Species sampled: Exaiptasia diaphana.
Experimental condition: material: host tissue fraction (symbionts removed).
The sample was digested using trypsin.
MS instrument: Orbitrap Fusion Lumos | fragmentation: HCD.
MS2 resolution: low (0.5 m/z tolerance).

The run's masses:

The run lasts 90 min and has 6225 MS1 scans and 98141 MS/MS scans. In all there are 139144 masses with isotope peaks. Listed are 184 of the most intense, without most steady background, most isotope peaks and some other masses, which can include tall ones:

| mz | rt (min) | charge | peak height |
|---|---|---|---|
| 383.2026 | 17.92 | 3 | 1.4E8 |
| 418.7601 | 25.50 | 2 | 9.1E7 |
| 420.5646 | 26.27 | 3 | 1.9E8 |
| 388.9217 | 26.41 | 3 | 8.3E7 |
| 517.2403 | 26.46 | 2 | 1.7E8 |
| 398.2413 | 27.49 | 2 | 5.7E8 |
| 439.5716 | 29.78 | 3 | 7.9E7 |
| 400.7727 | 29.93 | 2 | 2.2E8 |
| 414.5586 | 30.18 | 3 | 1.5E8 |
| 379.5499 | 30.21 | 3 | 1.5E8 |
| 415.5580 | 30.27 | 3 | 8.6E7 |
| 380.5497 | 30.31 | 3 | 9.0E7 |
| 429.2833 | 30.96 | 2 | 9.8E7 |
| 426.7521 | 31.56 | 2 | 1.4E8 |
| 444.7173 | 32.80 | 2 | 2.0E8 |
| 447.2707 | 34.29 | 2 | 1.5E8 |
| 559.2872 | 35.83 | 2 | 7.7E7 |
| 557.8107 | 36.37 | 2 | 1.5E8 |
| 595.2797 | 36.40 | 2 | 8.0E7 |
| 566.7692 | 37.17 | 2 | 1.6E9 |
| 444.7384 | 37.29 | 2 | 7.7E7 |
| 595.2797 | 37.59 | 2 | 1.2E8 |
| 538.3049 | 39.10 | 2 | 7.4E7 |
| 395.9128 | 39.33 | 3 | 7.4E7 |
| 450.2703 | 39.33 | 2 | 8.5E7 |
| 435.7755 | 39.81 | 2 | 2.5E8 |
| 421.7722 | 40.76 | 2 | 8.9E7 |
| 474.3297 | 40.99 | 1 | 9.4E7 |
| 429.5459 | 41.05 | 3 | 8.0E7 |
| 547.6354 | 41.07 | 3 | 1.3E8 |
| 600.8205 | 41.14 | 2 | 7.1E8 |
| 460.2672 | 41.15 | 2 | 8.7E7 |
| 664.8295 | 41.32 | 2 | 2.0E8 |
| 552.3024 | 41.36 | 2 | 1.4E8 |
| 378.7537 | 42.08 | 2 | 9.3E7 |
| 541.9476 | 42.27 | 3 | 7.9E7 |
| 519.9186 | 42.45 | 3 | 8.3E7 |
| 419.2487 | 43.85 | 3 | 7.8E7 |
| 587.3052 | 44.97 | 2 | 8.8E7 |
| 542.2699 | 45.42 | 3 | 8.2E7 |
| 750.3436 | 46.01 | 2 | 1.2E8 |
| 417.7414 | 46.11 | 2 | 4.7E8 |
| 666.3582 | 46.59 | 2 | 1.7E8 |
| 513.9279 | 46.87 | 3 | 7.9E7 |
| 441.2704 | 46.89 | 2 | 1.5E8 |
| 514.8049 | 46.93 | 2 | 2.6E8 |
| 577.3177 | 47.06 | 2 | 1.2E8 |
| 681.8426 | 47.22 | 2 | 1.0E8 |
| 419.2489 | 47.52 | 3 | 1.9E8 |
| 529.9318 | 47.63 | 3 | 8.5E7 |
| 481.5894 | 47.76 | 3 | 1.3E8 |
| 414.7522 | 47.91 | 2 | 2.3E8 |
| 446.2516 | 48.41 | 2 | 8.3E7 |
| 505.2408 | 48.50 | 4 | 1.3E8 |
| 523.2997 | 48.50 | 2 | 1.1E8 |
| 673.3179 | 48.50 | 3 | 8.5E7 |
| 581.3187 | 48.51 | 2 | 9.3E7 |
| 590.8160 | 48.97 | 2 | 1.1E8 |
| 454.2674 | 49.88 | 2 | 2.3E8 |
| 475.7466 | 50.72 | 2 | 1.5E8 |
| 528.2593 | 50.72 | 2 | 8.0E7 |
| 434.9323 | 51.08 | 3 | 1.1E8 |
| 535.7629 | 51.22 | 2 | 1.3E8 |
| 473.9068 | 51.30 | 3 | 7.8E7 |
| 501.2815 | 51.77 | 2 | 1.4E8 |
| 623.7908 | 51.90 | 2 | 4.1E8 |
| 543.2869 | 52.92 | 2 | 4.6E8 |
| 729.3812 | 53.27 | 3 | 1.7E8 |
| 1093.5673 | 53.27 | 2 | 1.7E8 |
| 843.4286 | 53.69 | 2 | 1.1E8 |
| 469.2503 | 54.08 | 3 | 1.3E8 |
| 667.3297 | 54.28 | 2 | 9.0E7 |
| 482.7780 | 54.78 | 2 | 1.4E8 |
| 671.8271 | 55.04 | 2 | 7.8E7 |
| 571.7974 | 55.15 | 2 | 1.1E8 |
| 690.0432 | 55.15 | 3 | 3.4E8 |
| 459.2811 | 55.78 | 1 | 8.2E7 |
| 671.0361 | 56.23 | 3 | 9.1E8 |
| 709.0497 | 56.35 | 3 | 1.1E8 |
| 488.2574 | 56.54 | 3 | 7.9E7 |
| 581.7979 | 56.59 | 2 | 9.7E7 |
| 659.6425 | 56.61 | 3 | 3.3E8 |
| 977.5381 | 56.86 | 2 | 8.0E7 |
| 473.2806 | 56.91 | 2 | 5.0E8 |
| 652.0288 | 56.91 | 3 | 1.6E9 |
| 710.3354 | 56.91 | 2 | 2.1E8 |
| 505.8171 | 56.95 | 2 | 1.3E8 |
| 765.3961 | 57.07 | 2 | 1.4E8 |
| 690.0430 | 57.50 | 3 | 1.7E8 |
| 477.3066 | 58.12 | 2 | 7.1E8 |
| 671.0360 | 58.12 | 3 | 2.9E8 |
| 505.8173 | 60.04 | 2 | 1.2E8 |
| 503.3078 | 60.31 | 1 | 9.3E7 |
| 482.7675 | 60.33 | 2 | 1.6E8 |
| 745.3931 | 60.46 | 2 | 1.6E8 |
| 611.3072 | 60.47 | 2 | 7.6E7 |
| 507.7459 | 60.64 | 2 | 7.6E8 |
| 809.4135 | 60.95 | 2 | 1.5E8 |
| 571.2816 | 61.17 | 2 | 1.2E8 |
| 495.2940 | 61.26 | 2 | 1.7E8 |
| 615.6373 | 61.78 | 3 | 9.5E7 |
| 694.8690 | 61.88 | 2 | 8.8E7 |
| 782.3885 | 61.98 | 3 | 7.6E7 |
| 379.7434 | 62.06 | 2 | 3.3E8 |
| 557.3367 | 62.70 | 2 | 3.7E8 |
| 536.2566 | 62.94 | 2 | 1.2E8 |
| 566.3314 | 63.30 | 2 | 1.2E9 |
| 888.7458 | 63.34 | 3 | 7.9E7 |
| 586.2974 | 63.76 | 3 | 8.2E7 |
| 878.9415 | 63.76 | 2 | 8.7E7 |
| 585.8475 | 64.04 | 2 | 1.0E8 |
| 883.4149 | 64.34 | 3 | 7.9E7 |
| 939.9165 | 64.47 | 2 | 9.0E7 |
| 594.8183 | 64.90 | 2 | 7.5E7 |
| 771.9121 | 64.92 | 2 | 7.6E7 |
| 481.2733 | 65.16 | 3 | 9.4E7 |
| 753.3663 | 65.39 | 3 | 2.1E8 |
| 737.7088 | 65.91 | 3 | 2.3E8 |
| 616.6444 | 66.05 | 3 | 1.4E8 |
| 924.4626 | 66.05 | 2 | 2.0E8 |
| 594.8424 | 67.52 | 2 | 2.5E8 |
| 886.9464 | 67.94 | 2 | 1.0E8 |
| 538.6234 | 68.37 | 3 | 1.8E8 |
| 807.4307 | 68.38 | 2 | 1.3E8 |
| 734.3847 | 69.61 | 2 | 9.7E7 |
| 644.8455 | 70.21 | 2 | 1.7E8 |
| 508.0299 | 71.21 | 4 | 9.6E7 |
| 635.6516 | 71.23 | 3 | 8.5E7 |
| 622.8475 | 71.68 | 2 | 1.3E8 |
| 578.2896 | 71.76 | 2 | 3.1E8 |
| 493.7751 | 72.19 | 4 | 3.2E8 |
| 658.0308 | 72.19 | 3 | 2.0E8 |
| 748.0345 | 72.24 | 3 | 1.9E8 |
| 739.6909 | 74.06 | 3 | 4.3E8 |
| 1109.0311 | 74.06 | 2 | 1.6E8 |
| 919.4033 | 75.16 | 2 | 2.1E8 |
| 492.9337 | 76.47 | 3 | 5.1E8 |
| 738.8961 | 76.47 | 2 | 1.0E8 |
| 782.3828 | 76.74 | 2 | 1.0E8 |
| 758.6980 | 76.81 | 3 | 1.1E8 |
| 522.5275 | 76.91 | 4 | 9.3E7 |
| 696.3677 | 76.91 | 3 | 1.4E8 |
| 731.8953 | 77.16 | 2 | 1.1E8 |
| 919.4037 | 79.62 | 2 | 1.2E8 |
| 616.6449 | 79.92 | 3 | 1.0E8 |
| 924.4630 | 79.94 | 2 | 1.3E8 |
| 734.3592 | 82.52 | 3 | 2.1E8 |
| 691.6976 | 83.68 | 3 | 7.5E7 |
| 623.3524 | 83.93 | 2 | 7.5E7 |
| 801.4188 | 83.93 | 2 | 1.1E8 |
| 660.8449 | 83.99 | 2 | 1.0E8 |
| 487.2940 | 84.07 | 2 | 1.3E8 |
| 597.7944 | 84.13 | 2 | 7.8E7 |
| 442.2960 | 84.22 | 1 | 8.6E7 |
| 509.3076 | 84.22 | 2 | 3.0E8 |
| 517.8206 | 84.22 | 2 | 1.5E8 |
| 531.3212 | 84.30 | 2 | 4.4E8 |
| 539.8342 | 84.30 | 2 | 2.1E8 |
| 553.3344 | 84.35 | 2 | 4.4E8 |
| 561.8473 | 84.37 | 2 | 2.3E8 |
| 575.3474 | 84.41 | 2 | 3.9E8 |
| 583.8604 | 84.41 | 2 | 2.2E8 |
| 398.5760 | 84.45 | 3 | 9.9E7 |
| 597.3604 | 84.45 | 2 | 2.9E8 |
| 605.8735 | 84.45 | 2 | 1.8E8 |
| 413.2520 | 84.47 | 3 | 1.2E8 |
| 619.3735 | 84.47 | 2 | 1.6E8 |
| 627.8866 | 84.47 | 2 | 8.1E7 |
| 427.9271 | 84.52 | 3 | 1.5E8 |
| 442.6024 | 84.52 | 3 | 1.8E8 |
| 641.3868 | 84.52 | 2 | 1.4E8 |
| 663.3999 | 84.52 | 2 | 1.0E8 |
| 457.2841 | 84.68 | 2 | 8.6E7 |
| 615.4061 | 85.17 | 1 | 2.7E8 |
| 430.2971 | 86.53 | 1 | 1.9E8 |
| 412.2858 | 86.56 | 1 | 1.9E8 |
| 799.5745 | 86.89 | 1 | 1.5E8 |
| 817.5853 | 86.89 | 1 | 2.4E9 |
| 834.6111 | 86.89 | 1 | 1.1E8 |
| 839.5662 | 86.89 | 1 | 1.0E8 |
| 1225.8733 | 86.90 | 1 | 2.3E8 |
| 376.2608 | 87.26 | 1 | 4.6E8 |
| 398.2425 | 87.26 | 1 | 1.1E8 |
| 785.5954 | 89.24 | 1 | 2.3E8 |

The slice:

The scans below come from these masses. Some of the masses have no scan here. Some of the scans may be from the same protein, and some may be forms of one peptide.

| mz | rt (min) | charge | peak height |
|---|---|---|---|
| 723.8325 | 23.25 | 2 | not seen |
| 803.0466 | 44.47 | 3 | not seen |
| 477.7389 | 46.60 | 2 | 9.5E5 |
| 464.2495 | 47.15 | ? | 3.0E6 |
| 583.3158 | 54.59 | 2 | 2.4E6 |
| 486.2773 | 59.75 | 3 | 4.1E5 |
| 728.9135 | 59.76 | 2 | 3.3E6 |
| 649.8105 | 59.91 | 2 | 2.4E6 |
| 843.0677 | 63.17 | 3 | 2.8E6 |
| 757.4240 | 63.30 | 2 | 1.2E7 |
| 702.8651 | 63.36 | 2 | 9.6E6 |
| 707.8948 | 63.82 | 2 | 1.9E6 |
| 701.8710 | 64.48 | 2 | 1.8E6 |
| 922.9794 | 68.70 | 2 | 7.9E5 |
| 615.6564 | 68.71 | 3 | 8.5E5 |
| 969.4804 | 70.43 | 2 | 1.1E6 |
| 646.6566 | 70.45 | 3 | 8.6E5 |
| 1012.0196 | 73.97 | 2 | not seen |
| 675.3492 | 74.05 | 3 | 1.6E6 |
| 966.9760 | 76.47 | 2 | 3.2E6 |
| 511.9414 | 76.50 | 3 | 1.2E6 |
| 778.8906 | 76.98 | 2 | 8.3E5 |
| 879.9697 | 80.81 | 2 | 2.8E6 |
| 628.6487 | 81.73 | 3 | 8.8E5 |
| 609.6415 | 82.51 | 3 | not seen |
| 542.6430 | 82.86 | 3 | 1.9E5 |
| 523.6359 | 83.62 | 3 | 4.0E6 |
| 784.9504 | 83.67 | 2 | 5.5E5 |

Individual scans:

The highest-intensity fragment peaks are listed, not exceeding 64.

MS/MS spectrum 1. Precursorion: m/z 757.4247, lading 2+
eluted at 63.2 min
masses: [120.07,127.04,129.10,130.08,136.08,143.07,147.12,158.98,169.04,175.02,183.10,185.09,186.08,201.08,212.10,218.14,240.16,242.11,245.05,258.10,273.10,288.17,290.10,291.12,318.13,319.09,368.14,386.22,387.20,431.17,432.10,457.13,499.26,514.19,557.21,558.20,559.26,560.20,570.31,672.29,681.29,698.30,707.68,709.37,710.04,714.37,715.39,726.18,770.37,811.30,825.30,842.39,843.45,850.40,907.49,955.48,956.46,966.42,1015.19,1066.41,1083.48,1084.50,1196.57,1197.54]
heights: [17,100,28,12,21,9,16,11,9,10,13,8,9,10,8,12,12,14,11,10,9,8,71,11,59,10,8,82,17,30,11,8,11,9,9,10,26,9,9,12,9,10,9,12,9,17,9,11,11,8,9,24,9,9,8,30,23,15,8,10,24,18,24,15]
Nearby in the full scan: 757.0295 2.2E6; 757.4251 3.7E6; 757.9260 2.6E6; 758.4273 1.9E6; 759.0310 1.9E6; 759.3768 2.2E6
ID: (cam)-PYLQIQTNIPAAK 70%
Protein: L-dopachrome isomerase (A0A913WT74), if the peptide is right
Peak identities: a1 (127.04), y4 (386.22), a2 (290.10), b2 (318.13), y9 (955.48), b3 (431.17), y1-H2O (129.10), b4 (559.26), y10 (1083.48), y8 (842.39), y11 (1196.57), y9 M+1 (956.46), Y immonium (136.08), y10 M+1 (1084.50), y7 (714.37), y4 M+1 (387.20), y1 (147.12), y11 M+1 (1197.54), b5 (672.29), y2 (218.14), y5 (499.26), b3 M+1 (432.10), y2-NH3 (201.08), b4 M+1 (560.20), y8 M+1 (843.45), y7 M+1 (715.39), y4-H2O (368.14)

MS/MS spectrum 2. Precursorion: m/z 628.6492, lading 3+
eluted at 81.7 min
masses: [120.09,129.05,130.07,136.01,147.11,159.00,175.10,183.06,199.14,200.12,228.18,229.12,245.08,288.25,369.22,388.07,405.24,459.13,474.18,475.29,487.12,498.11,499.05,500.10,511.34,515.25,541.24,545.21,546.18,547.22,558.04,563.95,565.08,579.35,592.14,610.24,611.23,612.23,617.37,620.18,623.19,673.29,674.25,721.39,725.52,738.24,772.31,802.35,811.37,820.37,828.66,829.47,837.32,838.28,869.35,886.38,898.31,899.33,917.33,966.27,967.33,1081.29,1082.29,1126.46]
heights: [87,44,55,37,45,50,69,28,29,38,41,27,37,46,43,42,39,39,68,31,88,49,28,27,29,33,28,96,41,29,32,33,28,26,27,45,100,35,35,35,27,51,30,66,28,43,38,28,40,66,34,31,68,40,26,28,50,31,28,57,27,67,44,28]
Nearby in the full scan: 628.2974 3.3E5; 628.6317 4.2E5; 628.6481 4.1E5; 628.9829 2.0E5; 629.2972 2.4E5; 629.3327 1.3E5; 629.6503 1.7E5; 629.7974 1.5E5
ID: LNNTWEDLSSLLEH(cam)R 90%
Protein: Dystrophin (A0A913YBN7)
Peak identities: y4 (611.23), y1 (175.10), y11^2 (721.39), W immonium (159.00), y7 (898.31), y3 (498.11), y2 (369.22), b2 (228.18), y6 (811.37), a2 (200.12), y12^2 (772.31), y4 M+1 (612.23), y13^2 (828.66), y9^2 (563.95), y7 M+1 (899.33), y14^2 (886.38), y9 (1126.46)

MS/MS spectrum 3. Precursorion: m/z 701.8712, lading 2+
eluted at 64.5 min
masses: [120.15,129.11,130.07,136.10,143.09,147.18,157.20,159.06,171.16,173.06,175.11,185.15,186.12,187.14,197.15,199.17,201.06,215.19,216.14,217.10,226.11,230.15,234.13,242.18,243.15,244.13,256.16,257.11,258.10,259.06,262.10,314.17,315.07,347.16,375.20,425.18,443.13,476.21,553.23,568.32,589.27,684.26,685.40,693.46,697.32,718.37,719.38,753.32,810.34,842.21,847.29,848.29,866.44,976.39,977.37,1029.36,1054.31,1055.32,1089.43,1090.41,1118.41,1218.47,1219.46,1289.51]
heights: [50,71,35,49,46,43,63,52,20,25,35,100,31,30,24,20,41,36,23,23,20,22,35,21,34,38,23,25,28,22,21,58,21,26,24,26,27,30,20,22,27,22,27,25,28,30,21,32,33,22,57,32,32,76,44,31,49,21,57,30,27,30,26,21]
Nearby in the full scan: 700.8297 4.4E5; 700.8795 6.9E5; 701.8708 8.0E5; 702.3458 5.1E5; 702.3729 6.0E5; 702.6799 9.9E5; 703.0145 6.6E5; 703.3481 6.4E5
ID: IAELEEELETVK 99%
Protein: Dystrophin (A0A913YBN7)
Peak identities: b2 (185.15), y8 (976.39), y1-H2O (129.11), a2 (157.20), b3 (314.17), y7 (847.29), y9 (1089.43), y8 M+1 (977.37), y1 (147.18), y7 M+1 (848.29), y6 (718.37), y10 (1218.47), y4 (476.21), y9 M+1 (1090.41), y5 (589.27), b6 (685.40), y3 (347.16), y10 M+1 (1219.46), y11 (1289.51)

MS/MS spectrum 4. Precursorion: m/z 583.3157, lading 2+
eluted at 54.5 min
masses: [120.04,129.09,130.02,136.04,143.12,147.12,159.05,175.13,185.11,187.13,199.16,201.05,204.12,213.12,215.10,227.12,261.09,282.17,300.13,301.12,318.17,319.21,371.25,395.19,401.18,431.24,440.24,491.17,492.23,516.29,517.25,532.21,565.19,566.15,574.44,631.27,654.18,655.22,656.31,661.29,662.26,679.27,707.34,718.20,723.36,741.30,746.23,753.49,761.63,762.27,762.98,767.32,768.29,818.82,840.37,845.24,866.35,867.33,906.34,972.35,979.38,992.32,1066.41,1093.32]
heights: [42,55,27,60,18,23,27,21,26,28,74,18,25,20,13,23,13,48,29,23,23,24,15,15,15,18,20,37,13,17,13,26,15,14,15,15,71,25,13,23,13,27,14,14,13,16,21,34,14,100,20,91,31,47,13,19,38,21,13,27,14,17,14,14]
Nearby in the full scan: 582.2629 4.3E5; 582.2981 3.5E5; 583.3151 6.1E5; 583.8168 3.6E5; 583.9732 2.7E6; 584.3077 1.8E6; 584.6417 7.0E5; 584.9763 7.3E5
ID: VSLVLYGDSGR 99%
Protein: Dystrophin (A0A913YBN7)
Peak identities: y7 (767.32), y6 (654.18), Y immonium (136.04), b3-H2O (282.17), y8 (866.35), y5 (491.17), y7 M+1 (768.29), b3 (300.13), b2 (187.13), a2 (159.05), y6 M+1 (655.22), y3 (319.21), y8 M+1 (867.33), y1 (175.13), a4 (371.25), prec-H2O^2 (574.44), y10 (1066.41), y9 (979.38), y5 M+1 (492.23), y2-NH3 (215.10)

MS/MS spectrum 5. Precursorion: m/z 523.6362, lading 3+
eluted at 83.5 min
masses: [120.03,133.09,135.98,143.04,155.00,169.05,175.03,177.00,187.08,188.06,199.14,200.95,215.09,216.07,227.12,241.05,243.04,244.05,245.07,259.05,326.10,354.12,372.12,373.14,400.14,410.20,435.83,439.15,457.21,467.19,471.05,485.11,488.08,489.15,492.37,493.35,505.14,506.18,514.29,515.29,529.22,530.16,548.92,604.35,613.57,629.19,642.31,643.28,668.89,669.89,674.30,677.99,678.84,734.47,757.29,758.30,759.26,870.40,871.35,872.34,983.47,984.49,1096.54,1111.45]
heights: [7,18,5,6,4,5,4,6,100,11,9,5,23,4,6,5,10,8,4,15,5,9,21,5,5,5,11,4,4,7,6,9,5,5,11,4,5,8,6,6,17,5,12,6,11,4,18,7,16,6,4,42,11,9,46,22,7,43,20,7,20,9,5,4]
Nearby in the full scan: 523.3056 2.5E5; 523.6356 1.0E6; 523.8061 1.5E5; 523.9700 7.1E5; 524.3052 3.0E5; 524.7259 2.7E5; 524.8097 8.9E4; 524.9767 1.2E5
ID: TLEELLLDIERPK 99%
Protein: Dystrophin (A0A913YBN7)
Peak identities: a2 (187.08), y6 (757.29), y7 (870.40), y11^2 (677.99), b2 (215.09), y6 M+1 (758.30), y8 (983.47), y7 M+1 (871.35), y5 (642.31), y4 (529.22), y11-H2O^2 (668.89), y9^2 (548.92), y7^2 (435.83), y10^2 (613.57), y8^2 (492.37), y8 M+1 (984.49), y12^2 (734.47), y5 M+1 (643.28), y2-NH3 (227.12), y3 (400.14), y4 M+1 (530.16), y9 (1096.54), b3-H2O (326.10)

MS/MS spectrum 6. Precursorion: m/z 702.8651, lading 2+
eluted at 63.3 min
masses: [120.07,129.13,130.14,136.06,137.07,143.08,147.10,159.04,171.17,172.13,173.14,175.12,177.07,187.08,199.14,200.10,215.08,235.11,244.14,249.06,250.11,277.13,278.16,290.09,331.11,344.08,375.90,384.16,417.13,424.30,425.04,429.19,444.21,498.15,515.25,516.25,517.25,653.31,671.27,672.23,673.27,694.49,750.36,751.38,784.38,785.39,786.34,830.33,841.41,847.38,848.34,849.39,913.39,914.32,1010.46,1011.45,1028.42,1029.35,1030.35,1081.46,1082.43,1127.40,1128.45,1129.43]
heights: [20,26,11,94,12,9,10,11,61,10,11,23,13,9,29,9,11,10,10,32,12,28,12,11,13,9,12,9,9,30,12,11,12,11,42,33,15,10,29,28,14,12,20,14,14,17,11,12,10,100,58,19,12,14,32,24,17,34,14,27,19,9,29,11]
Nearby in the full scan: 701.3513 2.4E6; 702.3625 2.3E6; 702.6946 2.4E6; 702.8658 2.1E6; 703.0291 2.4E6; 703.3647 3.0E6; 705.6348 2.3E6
ID: YLVDELGVPQDR at M+1 99%
Protein: L-dopachrome isomerase (A0A913WT74)
Peak identities: y4 (515.25), a2 (249.06), y6 (671.27), b2 (277.13), y1 (175.12), y9 (1028.42), y7 (784.38), y8 (913.39), y2 (290.09), y6-H2O (653.31), y10 (1127.40)

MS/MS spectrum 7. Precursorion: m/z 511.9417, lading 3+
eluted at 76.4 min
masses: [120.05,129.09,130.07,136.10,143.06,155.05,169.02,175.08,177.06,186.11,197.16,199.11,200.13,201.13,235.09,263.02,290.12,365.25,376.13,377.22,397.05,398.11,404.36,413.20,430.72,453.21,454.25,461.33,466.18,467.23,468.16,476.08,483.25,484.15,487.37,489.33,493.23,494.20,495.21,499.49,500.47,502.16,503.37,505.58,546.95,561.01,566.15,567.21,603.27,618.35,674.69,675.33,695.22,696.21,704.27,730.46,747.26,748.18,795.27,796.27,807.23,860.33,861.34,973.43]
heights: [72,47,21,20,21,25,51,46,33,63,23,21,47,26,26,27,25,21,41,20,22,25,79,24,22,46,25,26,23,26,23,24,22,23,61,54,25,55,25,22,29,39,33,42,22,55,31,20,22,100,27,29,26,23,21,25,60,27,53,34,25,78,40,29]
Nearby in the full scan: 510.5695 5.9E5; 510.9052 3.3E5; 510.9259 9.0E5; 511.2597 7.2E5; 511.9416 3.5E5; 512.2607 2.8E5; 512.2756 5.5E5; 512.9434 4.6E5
ID: GQIDFLLEEWKR 98%
Protein: Dystrophin (A0A913YBN7)
Peak identities: y4 or y9^2 (618.35), y6 (860.33), F immonium (120.05), b2 (186.11), y7^2 (487.37), y5 (747.26), y8^2 (561.01), y3 (489.33), y1 (175.08), y6 M+1 (861.34), y10^2 (675.33), y7 (973.43), y5 M+1 (748.18), y11^3 (493.23), b4-NH3 (397.05), y6^2 (430.72)

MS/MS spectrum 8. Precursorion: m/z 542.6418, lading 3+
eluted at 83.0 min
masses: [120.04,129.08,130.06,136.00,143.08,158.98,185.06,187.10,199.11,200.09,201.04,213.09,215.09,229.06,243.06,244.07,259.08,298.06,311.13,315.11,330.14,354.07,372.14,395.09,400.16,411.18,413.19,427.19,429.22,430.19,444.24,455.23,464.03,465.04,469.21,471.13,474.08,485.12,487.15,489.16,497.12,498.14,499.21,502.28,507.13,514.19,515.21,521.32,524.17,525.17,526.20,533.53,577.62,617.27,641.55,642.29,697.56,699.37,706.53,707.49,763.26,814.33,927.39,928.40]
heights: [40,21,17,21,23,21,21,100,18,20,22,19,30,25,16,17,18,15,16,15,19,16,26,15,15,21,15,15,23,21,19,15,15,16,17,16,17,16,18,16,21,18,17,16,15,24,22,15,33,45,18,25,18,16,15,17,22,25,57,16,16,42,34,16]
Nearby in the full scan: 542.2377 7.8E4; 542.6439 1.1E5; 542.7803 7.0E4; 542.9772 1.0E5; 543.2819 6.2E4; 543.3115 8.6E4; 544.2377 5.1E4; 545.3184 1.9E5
ID: TLEELLLD(cam)IERPK 40%; alternatively TLEELLLDIE(cam)RPK 30%
Protein: Dystrophin (A0A913YBN7), if the peptide is right
Peak identities for the leading candidate: a2 (187.10), y11^2 (706.53), y6 (814.33), y7 (927.39), b2 (215.09), b6 (699.37), y1-H2O (129.08), y9^2 (577.62), y5 (642.29), y2 (244.07), y7 M+1 (928.40), y12^2 (763.26), b4-H2O or y7-H2O^2 (455.23), y3 (400.16)

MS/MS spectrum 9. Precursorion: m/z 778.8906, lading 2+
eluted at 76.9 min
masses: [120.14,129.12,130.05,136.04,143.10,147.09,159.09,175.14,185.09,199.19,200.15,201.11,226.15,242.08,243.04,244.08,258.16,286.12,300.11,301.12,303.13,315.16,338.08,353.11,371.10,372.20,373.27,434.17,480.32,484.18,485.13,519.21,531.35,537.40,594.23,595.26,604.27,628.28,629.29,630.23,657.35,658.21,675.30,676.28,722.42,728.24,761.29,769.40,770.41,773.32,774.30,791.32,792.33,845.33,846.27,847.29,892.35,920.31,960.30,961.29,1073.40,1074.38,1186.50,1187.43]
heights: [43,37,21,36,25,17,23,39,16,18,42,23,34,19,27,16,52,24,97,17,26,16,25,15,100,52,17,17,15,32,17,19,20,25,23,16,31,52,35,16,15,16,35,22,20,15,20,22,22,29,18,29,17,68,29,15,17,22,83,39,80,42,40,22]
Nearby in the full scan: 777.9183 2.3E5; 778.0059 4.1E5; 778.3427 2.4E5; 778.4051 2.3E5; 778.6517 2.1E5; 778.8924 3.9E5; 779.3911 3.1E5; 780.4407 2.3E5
ID: (ac)-AEGALLDGIAHEYR 99%
Protein: N-acetylphosphatidylethanolamine-hydrolyzing phospholipase D (A0A913XI89)
Peak identities: b4 (371.10), b3 (300.11), y8 (960.30), y9 (1073.40), y7 (845.33), y9 M+1 (1074.38), y10 (1186.50), y8 M+1 (961.29), y1 (175.14), Y immonium (136.04), y5 (675.30), b5 (484.18), y4 (604.27), y7 M+1 (846.27), b2 (243.04), y2 (338.08), y9^2 (537.40), b8 (769.40), y10 M+1 (1187.43), y13^2 (722.42), y5-NH3 (658.21), b4-H2O (353.11)

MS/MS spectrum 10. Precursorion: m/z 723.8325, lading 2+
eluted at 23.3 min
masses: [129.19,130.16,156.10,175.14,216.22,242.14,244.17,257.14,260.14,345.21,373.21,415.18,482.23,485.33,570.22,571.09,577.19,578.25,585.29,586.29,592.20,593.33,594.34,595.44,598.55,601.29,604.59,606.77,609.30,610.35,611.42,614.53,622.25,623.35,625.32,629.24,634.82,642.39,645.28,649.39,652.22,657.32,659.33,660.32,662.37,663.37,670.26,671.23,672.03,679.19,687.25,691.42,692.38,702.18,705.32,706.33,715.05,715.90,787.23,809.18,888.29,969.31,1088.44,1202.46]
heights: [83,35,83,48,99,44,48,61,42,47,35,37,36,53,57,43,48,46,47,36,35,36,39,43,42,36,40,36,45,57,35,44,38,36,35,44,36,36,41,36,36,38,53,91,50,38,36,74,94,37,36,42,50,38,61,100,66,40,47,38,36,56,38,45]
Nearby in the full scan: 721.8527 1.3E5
ID: DAGNNNEM(ox)IIDPK 90%
Protein: Dystrophin (A0A913YBN7)
Peak identities: prec-H2O^2 (715.05), y2 or b3 (244.17), y5 (585.29), b10 (1088.44)

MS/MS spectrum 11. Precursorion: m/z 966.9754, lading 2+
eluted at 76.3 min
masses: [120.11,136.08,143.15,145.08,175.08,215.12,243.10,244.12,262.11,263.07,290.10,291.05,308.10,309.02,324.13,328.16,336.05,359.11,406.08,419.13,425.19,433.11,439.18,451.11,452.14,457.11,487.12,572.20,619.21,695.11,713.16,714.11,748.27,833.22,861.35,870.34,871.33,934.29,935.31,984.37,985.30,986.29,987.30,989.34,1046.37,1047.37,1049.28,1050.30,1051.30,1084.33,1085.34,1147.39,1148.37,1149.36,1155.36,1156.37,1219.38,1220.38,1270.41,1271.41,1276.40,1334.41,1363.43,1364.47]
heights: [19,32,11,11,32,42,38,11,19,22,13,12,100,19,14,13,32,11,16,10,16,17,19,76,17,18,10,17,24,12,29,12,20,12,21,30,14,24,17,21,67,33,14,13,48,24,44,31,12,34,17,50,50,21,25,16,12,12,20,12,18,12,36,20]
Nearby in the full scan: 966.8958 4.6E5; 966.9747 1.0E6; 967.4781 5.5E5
ID: ELVDLSETGQLESLEDR 99%
Protein: Dystrophin (A0A913YBN7)
Peak identities: y10 (1147.39), y9 (1046.37), a2 (215.12), b2 (243.10), y12 (1363.43), y1 (175.08), y5 (619.21), y9 M+1 (1047.37), y7 (861.35), y6 (748.27), y12 M+1 (1364.47), b4-H2O (439.18), b4 (457.11), y11 (1276.40), b3-H2O (324.13), y2 (290.10), y8 (989.34), y3 (419.13)

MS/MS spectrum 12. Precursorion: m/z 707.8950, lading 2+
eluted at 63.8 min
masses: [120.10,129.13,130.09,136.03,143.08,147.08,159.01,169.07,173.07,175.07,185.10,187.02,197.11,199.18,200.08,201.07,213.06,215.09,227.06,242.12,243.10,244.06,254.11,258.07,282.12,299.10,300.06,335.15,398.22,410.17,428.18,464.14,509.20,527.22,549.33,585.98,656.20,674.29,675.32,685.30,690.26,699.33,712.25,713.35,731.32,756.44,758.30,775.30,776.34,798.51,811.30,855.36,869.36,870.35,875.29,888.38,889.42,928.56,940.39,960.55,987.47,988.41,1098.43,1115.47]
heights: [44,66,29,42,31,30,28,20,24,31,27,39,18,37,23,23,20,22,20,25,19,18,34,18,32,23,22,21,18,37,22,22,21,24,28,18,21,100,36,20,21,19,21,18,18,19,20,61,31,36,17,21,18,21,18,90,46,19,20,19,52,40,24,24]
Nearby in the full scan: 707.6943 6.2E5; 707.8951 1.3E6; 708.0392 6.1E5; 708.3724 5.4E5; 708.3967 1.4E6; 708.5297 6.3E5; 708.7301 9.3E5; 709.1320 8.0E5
ID: EGIQVLTPLETSK 99%
Protein: Dystrophin (A0A913YBN7)
Peak identities: y6 (674.29), y8 (888.38), y7 (775.30), y9 (987.47), y8 M+1 (889.42), y9 M+1 (988.41), b2 (187.02), b4-H2O (410.17), y6 M+1 (675.32), b3-H2O (282.12), y7 M+1 (776.34), y1 (147.08), a2 (159.01), b5 (527.22), y10 (1115.47), y4 (464.14), b3 (300.06), b4 (428.18), y3 (335.15), b5-H2O (509.20), y7-NH3 (758.30), b2-H2O (169.07)

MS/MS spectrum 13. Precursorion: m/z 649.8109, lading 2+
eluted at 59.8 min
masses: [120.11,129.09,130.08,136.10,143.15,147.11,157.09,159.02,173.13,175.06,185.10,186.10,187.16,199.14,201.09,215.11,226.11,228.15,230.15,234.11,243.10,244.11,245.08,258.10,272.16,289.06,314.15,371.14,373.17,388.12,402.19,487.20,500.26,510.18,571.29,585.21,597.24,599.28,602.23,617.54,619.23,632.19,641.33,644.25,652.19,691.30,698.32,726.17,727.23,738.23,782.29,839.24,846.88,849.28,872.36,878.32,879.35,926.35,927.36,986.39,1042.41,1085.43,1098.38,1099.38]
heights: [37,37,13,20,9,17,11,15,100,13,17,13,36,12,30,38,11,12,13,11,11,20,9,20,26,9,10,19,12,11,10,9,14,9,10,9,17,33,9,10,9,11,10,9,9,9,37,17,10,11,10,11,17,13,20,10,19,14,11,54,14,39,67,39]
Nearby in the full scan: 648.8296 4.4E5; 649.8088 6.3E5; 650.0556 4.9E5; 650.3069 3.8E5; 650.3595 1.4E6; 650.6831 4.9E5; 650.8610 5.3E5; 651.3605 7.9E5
ID: SIGDSLESFESK 99%
Protein: Dystrophin (A0A913YBN7)
Peak identities: a2 (173.13), y10 (1098.38), y10 M+1 (1099.38), F immonium (120.11), y1-H2O (129.09), b2 (201.09), b3 (258.10), y6 (726.17), y1 (147.11), y5 (597.24), y8 (926.35), a3 (230.15), b4 (373.17), y2 (234.11), y7 (839.24), y6 M+1 (727.23), y4 (510.18)

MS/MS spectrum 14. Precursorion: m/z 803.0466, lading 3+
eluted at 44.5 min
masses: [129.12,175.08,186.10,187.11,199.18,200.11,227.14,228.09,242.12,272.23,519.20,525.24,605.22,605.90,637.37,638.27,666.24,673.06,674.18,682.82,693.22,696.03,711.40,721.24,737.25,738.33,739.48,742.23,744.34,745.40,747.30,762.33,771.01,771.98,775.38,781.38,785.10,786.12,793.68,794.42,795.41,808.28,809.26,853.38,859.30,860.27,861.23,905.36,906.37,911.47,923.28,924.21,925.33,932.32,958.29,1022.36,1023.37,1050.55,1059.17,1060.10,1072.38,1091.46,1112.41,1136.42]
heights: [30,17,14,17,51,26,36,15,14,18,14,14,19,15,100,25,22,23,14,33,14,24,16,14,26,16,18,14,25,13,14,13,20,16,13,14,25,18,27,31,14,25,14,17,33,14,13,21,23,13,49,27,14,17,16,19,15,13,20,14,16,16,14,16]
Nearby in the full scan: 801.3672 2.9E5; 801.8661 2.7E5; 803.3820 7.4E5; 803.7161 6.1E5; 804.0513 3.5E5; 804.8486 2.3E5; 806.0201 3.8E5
ID: ILADSKM(ox)PNGDLNVDAAM(ox)SEQR 99%
Protein: Dystrophin (A0A913YBN7)
Peak identities: a2 (199.18), y8 (923.28), b2 (227.14), y12^2 (682.82), y8 M+1 (924.21), y6 (737.25), y7 (808.28), y5 (666.24), y8-H2O (905.36), y9 (1022.36), y1 (175.08), y20^2 (1091.46), y6 M+1 (738.33), y13^2 (711.40), y10 (1136.42), y9 M+1 (1023.37), b13^2 (693.22), y7 M+1 (809.26), y4 (519.20), a7 (747.30), b7 (775.38)

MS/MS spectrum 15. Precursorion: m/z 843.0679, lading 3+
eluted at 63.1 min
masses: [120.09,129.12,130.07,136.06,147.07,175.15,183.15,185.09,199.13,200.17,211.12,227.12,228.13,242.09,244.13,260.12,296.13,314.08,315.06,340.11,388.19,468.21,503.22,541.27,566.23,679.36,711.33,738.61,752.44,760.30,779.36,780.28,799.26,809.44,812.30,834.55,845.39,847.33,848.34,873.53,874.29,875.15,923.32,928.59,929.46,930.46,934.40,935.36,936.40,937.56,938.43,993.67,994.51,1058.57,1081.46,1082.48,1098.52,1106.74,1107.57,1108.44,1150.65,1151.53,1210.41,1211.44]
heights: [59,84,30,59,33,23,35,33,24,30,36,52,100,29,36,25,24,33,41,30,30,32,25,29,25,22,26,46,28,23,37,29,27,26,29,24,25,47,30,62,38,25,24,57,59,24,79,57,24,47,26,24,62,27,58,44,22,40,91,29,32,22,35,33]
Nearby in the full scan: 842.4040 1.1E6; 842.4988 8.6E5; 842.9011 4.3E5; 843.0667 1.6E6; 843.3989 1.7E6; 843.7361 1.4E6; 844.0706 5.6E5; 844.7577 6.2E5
ID: LNSPELQGADYEEFSSQEDKLK 99%
Protein: Dystrophin (A0A913YBN7)
Peak identities: b2 (228.13), y8 (934.40), y15^2 (873.53), Y immonium (136.06), F immonium (120.09), y9 (1081.46), y8 M+1 (935.36), y7 (847.33), y16^2 (937.56), y19^3 (738.61), y9 M+1 (1082.48), b3 (315.06), y19^2 (1106.74), y10 (1210.41), y1 (147.07), y10 M+1 (1211.44), y20^2 (1150.65), y7 M+1 (848.34), y3 (388.19), y2-H2O (242.09), b5 or y9^2 (541.27), y18^2 (1058.57), y13^2 (809.44), y2 (260.12), y4 (503.22), y6 (760.30)

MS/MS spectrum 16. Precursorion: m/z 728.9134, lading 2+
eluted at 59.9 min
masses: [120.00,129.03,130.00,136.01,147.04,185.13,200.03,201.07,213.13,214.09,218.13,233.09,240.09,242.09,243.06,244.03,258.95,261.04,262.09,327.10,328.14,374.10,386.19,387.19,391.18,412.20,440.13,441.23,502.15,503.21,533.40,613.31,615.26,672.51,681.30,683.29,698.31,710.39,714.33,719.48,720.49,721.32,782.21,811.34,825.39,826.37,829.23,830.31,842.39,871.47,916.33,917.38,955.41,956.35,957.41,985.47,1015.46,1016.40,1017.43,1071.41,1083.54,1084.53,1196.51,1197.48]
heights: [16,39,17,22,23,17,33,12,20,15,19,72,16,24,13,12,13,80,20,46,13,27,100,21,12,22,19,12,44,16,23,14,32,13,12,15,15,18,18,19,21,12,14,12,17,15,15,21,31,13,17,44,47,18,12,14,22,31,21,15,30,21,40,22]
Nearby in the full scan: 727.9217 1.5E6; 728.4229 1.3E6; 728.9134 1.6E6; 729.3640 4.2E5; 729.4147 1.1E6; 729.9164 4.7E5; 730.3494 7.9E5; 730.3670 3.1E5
ID: PYLQIQTNIPAAK 99%
Protein: L-dopachrome isomerase (A0A913WT74)
Peak identities: y4 (386.19), b2 (261.04), a2 (233.09), y9 (955.41), b4 (502.15), y11 (1196.51), y1-H2O (129.03), y2-H2O (200.03), b5 (615.26), y8 (842.39), y10 (1083.54), b3 (374.10), y1 (147.04), Y immonium (136.01), y11 M+1 (1197.48), y10 M+1 (1084.53), y4 M+1 (387.19), y2 (218.13), y7 (714.33), y9 M+1 (956.35), y8-NH3 (825.39), b4 M+1 (503.21), b9 (1071.41), y6 (613.31)

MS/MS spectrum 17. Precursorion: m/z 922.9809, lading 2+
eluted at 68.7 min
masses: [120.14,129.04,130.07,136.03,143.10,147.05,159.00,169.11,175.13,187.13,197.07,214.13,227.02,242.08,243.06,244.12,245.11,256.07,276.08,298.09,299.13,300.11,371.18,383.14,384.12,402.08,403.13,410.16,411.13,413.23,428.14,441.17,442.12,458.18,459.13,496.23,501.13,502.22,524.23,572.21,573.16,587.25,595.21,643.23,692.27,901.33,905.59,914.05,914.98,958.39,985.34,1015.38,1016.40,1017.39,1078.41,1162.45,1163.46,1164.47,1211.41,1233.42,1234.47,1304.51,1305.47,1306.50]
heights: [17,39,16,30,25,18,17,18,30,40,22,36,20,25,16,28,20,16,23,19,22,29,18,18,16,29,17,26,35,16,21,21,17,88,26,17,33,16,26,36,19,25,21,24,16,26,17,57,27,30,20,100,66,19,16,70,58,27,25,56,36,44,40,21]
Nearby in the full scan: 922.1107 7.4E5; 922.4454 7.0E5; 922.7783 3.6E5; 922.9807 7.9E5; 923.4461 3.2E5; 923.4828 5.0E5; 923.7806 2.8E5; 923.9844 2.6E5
ID: QLGEIAAFGGSNIEPSVR 99%
Protein: Dystrophin (A0A913YBN7)
Peak identities: y10 (1015.38), y4 (458.18), y11 (1162.45), y10 M+1 (1016.40), y11 M+1 (1163.46), prec-H2O^2 (914.05), y12 (1233.42), y13 (1304.51), y13 M+1 (1305.47), y12 M+1 (1234.47), a2 (214.13), b4-NH3 (411.13), y1 (175.13), y9 (958.39), b5-NH3 (524.23), y8 (901.33), b4-H2O (410.16), y4 M+1 (459.13), b2 (242.08), y5 (587.25), b3 (299.13), b4 (428.14), b6-NH3 (595.21), y4-NH3 (441.17), y2-H2O (256.07)

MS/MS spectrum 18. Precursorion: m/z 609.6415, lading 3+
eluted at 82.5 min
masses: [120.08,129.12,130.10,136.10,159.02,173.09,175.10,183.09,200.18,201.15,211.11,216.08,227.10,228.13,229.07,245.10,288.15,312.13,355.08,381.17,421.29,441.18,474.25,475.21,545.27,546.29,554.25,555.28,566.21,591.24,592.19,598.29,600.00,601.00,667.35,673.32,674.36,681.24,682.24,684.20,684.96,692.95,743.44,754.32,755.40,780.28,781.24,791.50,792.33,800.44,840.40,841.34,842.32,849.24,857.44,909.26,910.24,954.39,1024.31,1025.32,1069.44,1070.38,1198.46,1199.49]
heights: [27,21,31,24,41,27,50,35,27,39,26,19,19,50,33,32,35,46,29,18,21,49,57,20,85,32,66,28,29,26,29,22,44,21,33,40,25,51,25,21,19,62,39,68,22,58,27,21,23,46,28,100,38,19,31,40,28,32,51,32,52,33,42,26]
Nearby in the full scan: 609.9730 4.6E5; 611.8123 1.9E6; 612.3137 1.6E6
Compared with scan 2, the neutral mass is about 57.02 Da lighter. Recurring here: that scan's b2 and y1. Moved by the same mass: that scan's y2 to 312.13, y3 to 441.18, y4 to 554.25, y6 to 754.32, y7 to 841.34.
ID: LNNTWEDLSSLLEHR 99%
Protein: Dystrophin (A0A913YBN7)
Peak identities: y7 (841.34), y6 (754.32), y4 (554.25), y11^2 (692.95), y9 (1069.44), b2 (228.13), y1 (175.10), y3 (441.18), y2 (312.13), y13^2 (800.44), y10^2 (600.00), y10 (1198.46), W immonium (159.02), y12^2 (743.44), y7 M+1 (842.32), y5 (667.35), y9 M+1 (1070.38), y8 (954.39), y14^2 (857.44), y4 M+1 (555.28), a2 (200.18), b2-NH3 (211.11), y10 M+1 (1199.49), y10-NH3^2 or y10-H2O^2 (591.24), y6 M+1 (755.40), y13-H2O^2 (791.50), y7^2 (421.29)

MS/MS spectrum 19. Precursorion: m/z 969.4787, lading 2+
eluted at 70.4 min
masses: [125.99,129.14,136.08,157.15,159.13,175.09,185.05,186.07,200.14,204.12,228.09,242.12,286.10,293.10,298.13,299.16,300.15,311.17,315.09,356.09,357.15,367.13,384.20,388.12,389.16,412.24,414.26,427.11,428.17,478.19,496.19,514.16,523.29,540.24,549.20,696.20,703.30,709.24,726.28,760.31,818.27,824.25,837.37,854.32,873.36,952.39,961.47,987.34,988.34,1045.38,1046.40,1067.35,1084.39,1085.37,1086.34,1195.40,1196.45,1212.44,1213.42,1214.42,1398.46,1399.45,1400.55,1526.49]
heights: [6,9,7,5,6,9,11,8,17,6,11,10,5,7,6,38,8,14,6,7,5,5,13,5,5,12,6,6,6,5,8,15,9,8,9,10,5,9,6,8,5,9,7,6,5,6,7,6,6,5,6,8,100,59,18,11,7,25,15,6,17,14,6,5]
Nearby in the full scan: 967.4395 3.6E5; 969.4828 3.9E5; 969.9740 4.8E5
ID: LANIQWQPYQFSSAER 99%
Protein: Dystrophin (A0A913YBN7)
Peak identities: y9 (1084.39), y9 M+1 (1085.37), b3 (299.16), y10 (1212.44), y11 (1398.46), y10 M+1 (1213.42), y11 M+1 (1399.45), a4 (384.20), b4 (412.24), y10-NH3 (1195.40), b2 (185.05), y6 (696.20), y1 (175.09), y7 (824.25), y5 (549.20), b6-NH3 (709.24), b5-NH3 (523.29), b5 (540.24), y9-NH3 (1067.35), b7-NH3 (837.37), y10-NH3 M+1 (1196.45), Y immonium (136.08), W immonium (159.13), y8 (987.34), b6 (726.28), b7 (854.32), y2-H2O (286.10), y12 (1526.49)

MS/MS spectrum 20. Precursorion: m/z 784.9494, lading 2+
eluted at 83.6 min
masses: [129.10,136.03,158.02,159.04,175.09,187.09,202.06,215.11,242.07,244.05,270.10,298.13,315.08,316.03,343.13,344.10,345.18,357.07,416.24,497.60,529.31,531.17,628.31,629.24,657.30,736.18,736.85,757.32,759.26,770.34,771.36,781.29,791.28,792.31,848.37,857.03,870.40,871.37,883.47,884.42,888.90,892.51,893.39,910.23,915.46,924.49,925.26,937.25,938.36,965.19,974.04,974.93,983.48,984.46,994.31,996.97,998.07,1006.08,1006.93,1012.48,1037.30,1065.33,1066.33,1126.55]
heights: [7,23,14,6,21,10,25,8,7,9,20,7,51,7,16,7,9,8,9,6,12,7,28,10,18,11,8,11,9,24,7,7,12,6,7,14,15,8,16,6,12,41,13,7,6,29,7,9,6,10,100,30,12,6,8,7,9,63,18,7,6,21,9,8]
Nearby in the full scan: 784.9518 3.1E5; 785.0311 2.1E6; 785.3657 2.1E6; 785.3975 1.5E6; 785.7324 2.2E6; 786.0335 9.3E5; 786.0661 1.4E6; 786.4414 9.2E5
The same neutral mass as scan 5, in a different charge state and at about the same time. Shared peaks include scan 5's b2, y4, y6, y7 and y8.
ID: TLEELLLDIERPK 90%
Protein: Dystrophin (A0A913YBN7)
Peak identities: y7 (870.40), y4 (529.31), y8 (983.48), y6 (757.32), a2 (187.09), y2 (244.05), y7 M+1 (871.37), b2 (215.11), y1-H2O (129.10), a9 (1012.48), y8 M+1 (984.46)

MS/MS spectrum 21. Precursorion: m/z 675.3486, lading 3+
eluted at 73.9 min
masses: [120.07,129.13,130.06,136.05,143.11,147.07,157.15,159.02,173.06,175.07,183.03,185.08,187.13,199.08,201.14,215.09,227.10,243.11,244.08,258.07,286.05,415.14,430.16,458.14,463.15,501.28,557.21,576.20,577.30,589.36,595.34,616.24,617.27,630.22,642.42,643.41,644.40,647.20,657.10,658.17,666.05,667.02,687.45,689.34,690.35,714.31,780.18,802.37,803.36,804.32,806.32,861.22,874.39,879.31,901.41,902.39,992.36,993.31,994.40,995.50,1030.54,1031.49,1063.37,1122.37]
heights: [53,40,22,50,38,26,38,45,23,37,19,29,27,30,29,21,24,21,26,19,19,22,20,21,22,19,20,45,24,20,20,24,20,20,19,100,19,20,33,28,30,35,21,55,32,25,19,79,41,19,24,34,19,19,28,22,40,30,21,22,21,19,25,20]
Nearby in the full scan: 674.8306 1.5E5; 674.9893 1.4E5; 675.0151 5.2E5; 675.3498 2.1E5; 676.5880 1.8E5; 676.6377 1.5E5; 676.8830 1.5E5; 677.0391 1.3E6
ID: ALTEEFSTNEVLINSVEK at M+1 99%
Protein: Dystrophin (A0A913YBN7)
Peak identities: y7 (802.37), y6 (689.34), F immonium (120.07), y5 (576.20), y7 M+1 (803.36), a2 (157.15), y12^2 (667.02), y6 M+1 (690.35), b2 (185.08), y8 (901.41), y1 (147.07), b4 (415.14), y9 (1030.54), b10 (1122.37), b3 (286.05), b8 (879.31), a3 or y2-H2O (258.07), b16^2 (874.39)

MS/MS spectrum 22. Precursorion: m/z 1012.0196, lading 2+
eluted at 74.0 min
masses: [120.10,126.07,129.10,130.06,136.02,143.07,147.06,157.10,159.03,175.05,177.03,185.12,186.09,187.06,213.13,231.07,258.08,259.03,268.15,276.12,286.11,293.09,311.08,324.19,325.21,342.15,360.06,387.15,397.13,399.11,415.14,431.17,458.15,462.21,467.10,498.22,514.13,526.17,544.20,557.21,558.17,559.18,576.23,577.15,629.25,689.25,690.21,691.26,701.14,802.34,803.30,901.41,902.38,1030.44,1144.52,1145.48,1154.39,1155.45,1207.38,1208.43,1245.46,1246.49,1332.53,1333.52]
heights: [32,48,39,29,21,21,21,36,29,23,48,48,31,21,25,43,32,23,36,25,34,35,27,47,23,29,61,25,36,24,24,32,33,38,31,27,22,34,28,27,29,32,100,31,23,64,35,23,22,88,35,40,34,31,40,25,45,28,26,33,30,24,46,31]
ID: ALTEEFSTNEVLINSVEK 99%
Protein: Dystrophin (A0A913YBN7)
Peak identities: y5 (576.23), y7 (802.34), y6 (689.25), b2 (185.12), y12 (1332.53), y8 (901.41), y10 (1144.52), y1-H2O (129.10), y4 (462.21), a2 (157.10), b3-H2O (268.15), b4-H2O (397.13), y6 M+1 (690.21), y7 M+1 (803.30), b3 (286.11), b5-H2O (526.17), F immonium (120.10), a3 (258.08), y9 (1030.44), y5 M+1 (577.15), y12 M+1 (1333.52), y11 (1245.46), y5-H2O (558.17), b5 (544.20), y10 M+1 (1145.48), y2 (276.12), a4 (387.15), y11 M+1 (1246.49), b4 (415.14), b6 (691.26), y1 (147.06)

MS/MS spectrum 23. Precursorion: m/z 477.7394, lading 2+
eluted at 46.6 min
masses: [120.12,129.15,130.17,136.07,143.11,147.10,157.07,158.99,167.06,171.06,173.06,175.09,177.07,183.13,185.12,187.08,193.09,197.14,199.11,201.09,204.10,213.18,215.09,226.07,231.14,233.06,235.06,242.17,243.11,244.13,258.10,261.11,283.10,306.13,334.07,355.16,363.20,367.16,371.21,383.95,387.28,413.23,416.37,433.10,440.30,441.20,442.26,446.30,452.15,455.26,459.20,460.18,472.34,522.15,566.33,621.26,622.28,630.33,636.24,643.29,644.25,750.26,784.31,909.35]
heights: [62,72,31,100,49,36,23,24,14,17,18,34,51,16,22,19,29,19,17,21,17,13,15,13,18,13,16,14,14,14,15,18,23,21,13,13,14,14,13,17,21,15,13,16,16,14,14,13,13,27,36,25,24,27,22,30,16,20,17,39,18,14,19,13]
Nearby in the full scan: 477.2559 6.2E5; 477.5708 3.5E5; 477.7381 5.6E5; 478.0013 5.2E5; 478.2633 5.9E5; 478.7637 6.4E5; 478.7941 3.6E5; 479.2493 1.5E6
ID: (cam)-FEVGFNGK 60%
Protein: L-dopachrome isomerase (A0A913WT74), if the peptide is right
Peak identities: y1-H2O (129.15), F immonium (120.12), a1 (177.07), y1 (147.10), y6 (621.26), y5 (522.15), a2 (306.13), y2-NH3 (187.08), y2 (204.10), y6 M+1 (622.28), b3 (433.10), y7 (750.26), y4^2 (233.06), b2 (334.07)

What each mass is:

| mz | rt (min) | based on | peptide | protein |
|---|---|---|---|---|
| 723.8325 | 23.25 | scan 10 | DAGNNNEM(ox)IIDPK | Dystrophin (A0A913YBN7) |
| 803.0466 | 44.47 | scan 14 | ILADSKM(ox)PNGDLNVDAAM(ox)SEQR | Dystrophin (A0A913YBN7) |
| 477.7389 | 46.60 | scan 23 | (cam)-FEVGFNGK (uncertain) | L-dopachrome isomerase (A0A913WT74), if the peptide is right |
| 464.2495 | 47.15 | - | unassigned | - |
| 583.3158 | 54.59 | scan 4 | VSLVLYGDSGR | Dystrophin (A0A913YBN7) |
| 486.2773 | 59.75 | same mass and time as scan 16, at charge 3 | PYLQIQTNIPAAK | L-dopachrome isomerase (A0A913WT74) |
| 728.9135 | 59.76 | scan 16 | PYLQIQTNIPAAK | L-dopachrome isomerase (A0A913WT74) |
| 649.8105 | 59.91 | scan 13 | SIGDSLESFESK | Dystrophin (A0A913YBN7) |
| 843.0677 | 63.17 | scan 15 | LNSPELQGADYEEFSSQEDKLK | Dystrophin (A0A913YBN7) |
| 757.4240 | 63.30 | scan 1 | (cam)-PYLQIQTNIPAAK (uncertain) | L-dopachrome isomerase (A0A913WT74), if the peptide is right |
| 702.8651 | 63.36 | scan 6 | YLVDELGVPQDR at M+1 | L-dopachrome isomerase (A0A913WT74) |
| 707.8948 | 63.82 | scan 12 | EGIQVLTPLETSK | Dystrophin (A0A913YBN7) |
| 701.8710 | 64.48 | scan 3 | IAELEEELETVK | Dystrophin (A0A913YBN7) |
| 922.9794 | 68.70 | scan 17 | QLGEIAAFGGSNIEPSVR | Dystrophin (A0A913YBN7) |
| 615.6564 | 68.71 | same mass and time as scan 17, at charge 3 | QLGEIAAFGGSNIEPSVR | Dystrophin (A0A913YBN7) |
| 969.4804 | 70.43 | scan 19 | LANIQWQPYQFSSAER | Dystrophin (A0A913YBN7) |
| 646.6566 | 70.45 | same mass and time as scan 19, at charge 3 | LANIQWQPYQFSSAER | Dystrophin (A0A913YBN7) |
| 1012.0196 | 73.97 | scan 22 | ALTEEFSTNEVLINSVEK | Dystrophin (A0A913YBN7) |
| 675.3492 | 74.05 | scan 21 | ALTEEFSTNEVLINSVEK at M+1 | Dystrophin (A0A913YBN7) |
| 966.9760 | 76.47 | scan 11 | ELVDLSETGQLESLEDR | Dystrophin (A0A913YBN7) |
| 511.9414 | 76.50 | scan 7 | GQIDFLLEEWKR | Dystrophin (A0A913YBN7) |
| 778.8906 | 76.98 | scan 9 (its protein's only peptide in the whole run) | (ac)-AEGALLDGIAHEYR | N-acetylphosphatidylethanolamine-hydrolyzing phospholipase D (A0A913XI89) (rests on one peptide) |
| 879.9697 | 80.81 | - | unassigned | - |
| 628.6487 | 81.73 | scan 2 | LNNTWEDLSSLLEH(cam)R | Dystrophin (A0A913YBN7) |
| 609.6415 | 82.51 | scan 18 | LNNTWEDLSSLLEHR | Dystrophin (A0A913YBN7) |
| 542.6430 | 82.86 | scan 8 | TLEELLLD(cam)IERPK (only a guess) | Dystrophin (A0A913YBN7), if the peptide is right |
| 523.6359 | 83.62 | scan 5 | TLEELLLDIERPK | Dystrophin (A0A913YBN7) |
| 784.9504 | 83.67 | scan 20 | TLEELLLDIERPK | Dystrophin (A0A913YBN7) |

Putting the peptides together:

- Scans 2, 3, 4, 5, 7, 10, 11, 12, 13, 14, 15, 17, 18, 19, 20, 21 and 22: 14 peptides of Dystrophin (A0A913YBN7). These scans cover residues 145-162, 381-397, 401-415, 512-523, 603-615, 749-761, 804-814, 921-936, 963-996, 1073-1094, 1301-1313, 1506-1517 and 2133-2150 of its 2547 residues. Scan 8 may belong here too.
- Scans 6 and 16: 2 peptides of L-dopachrome isomerase (A0A913WT74). These scans cover residues 2-14 and 83-94 of its 116 residues. Scans 1 and 23 may belong here too.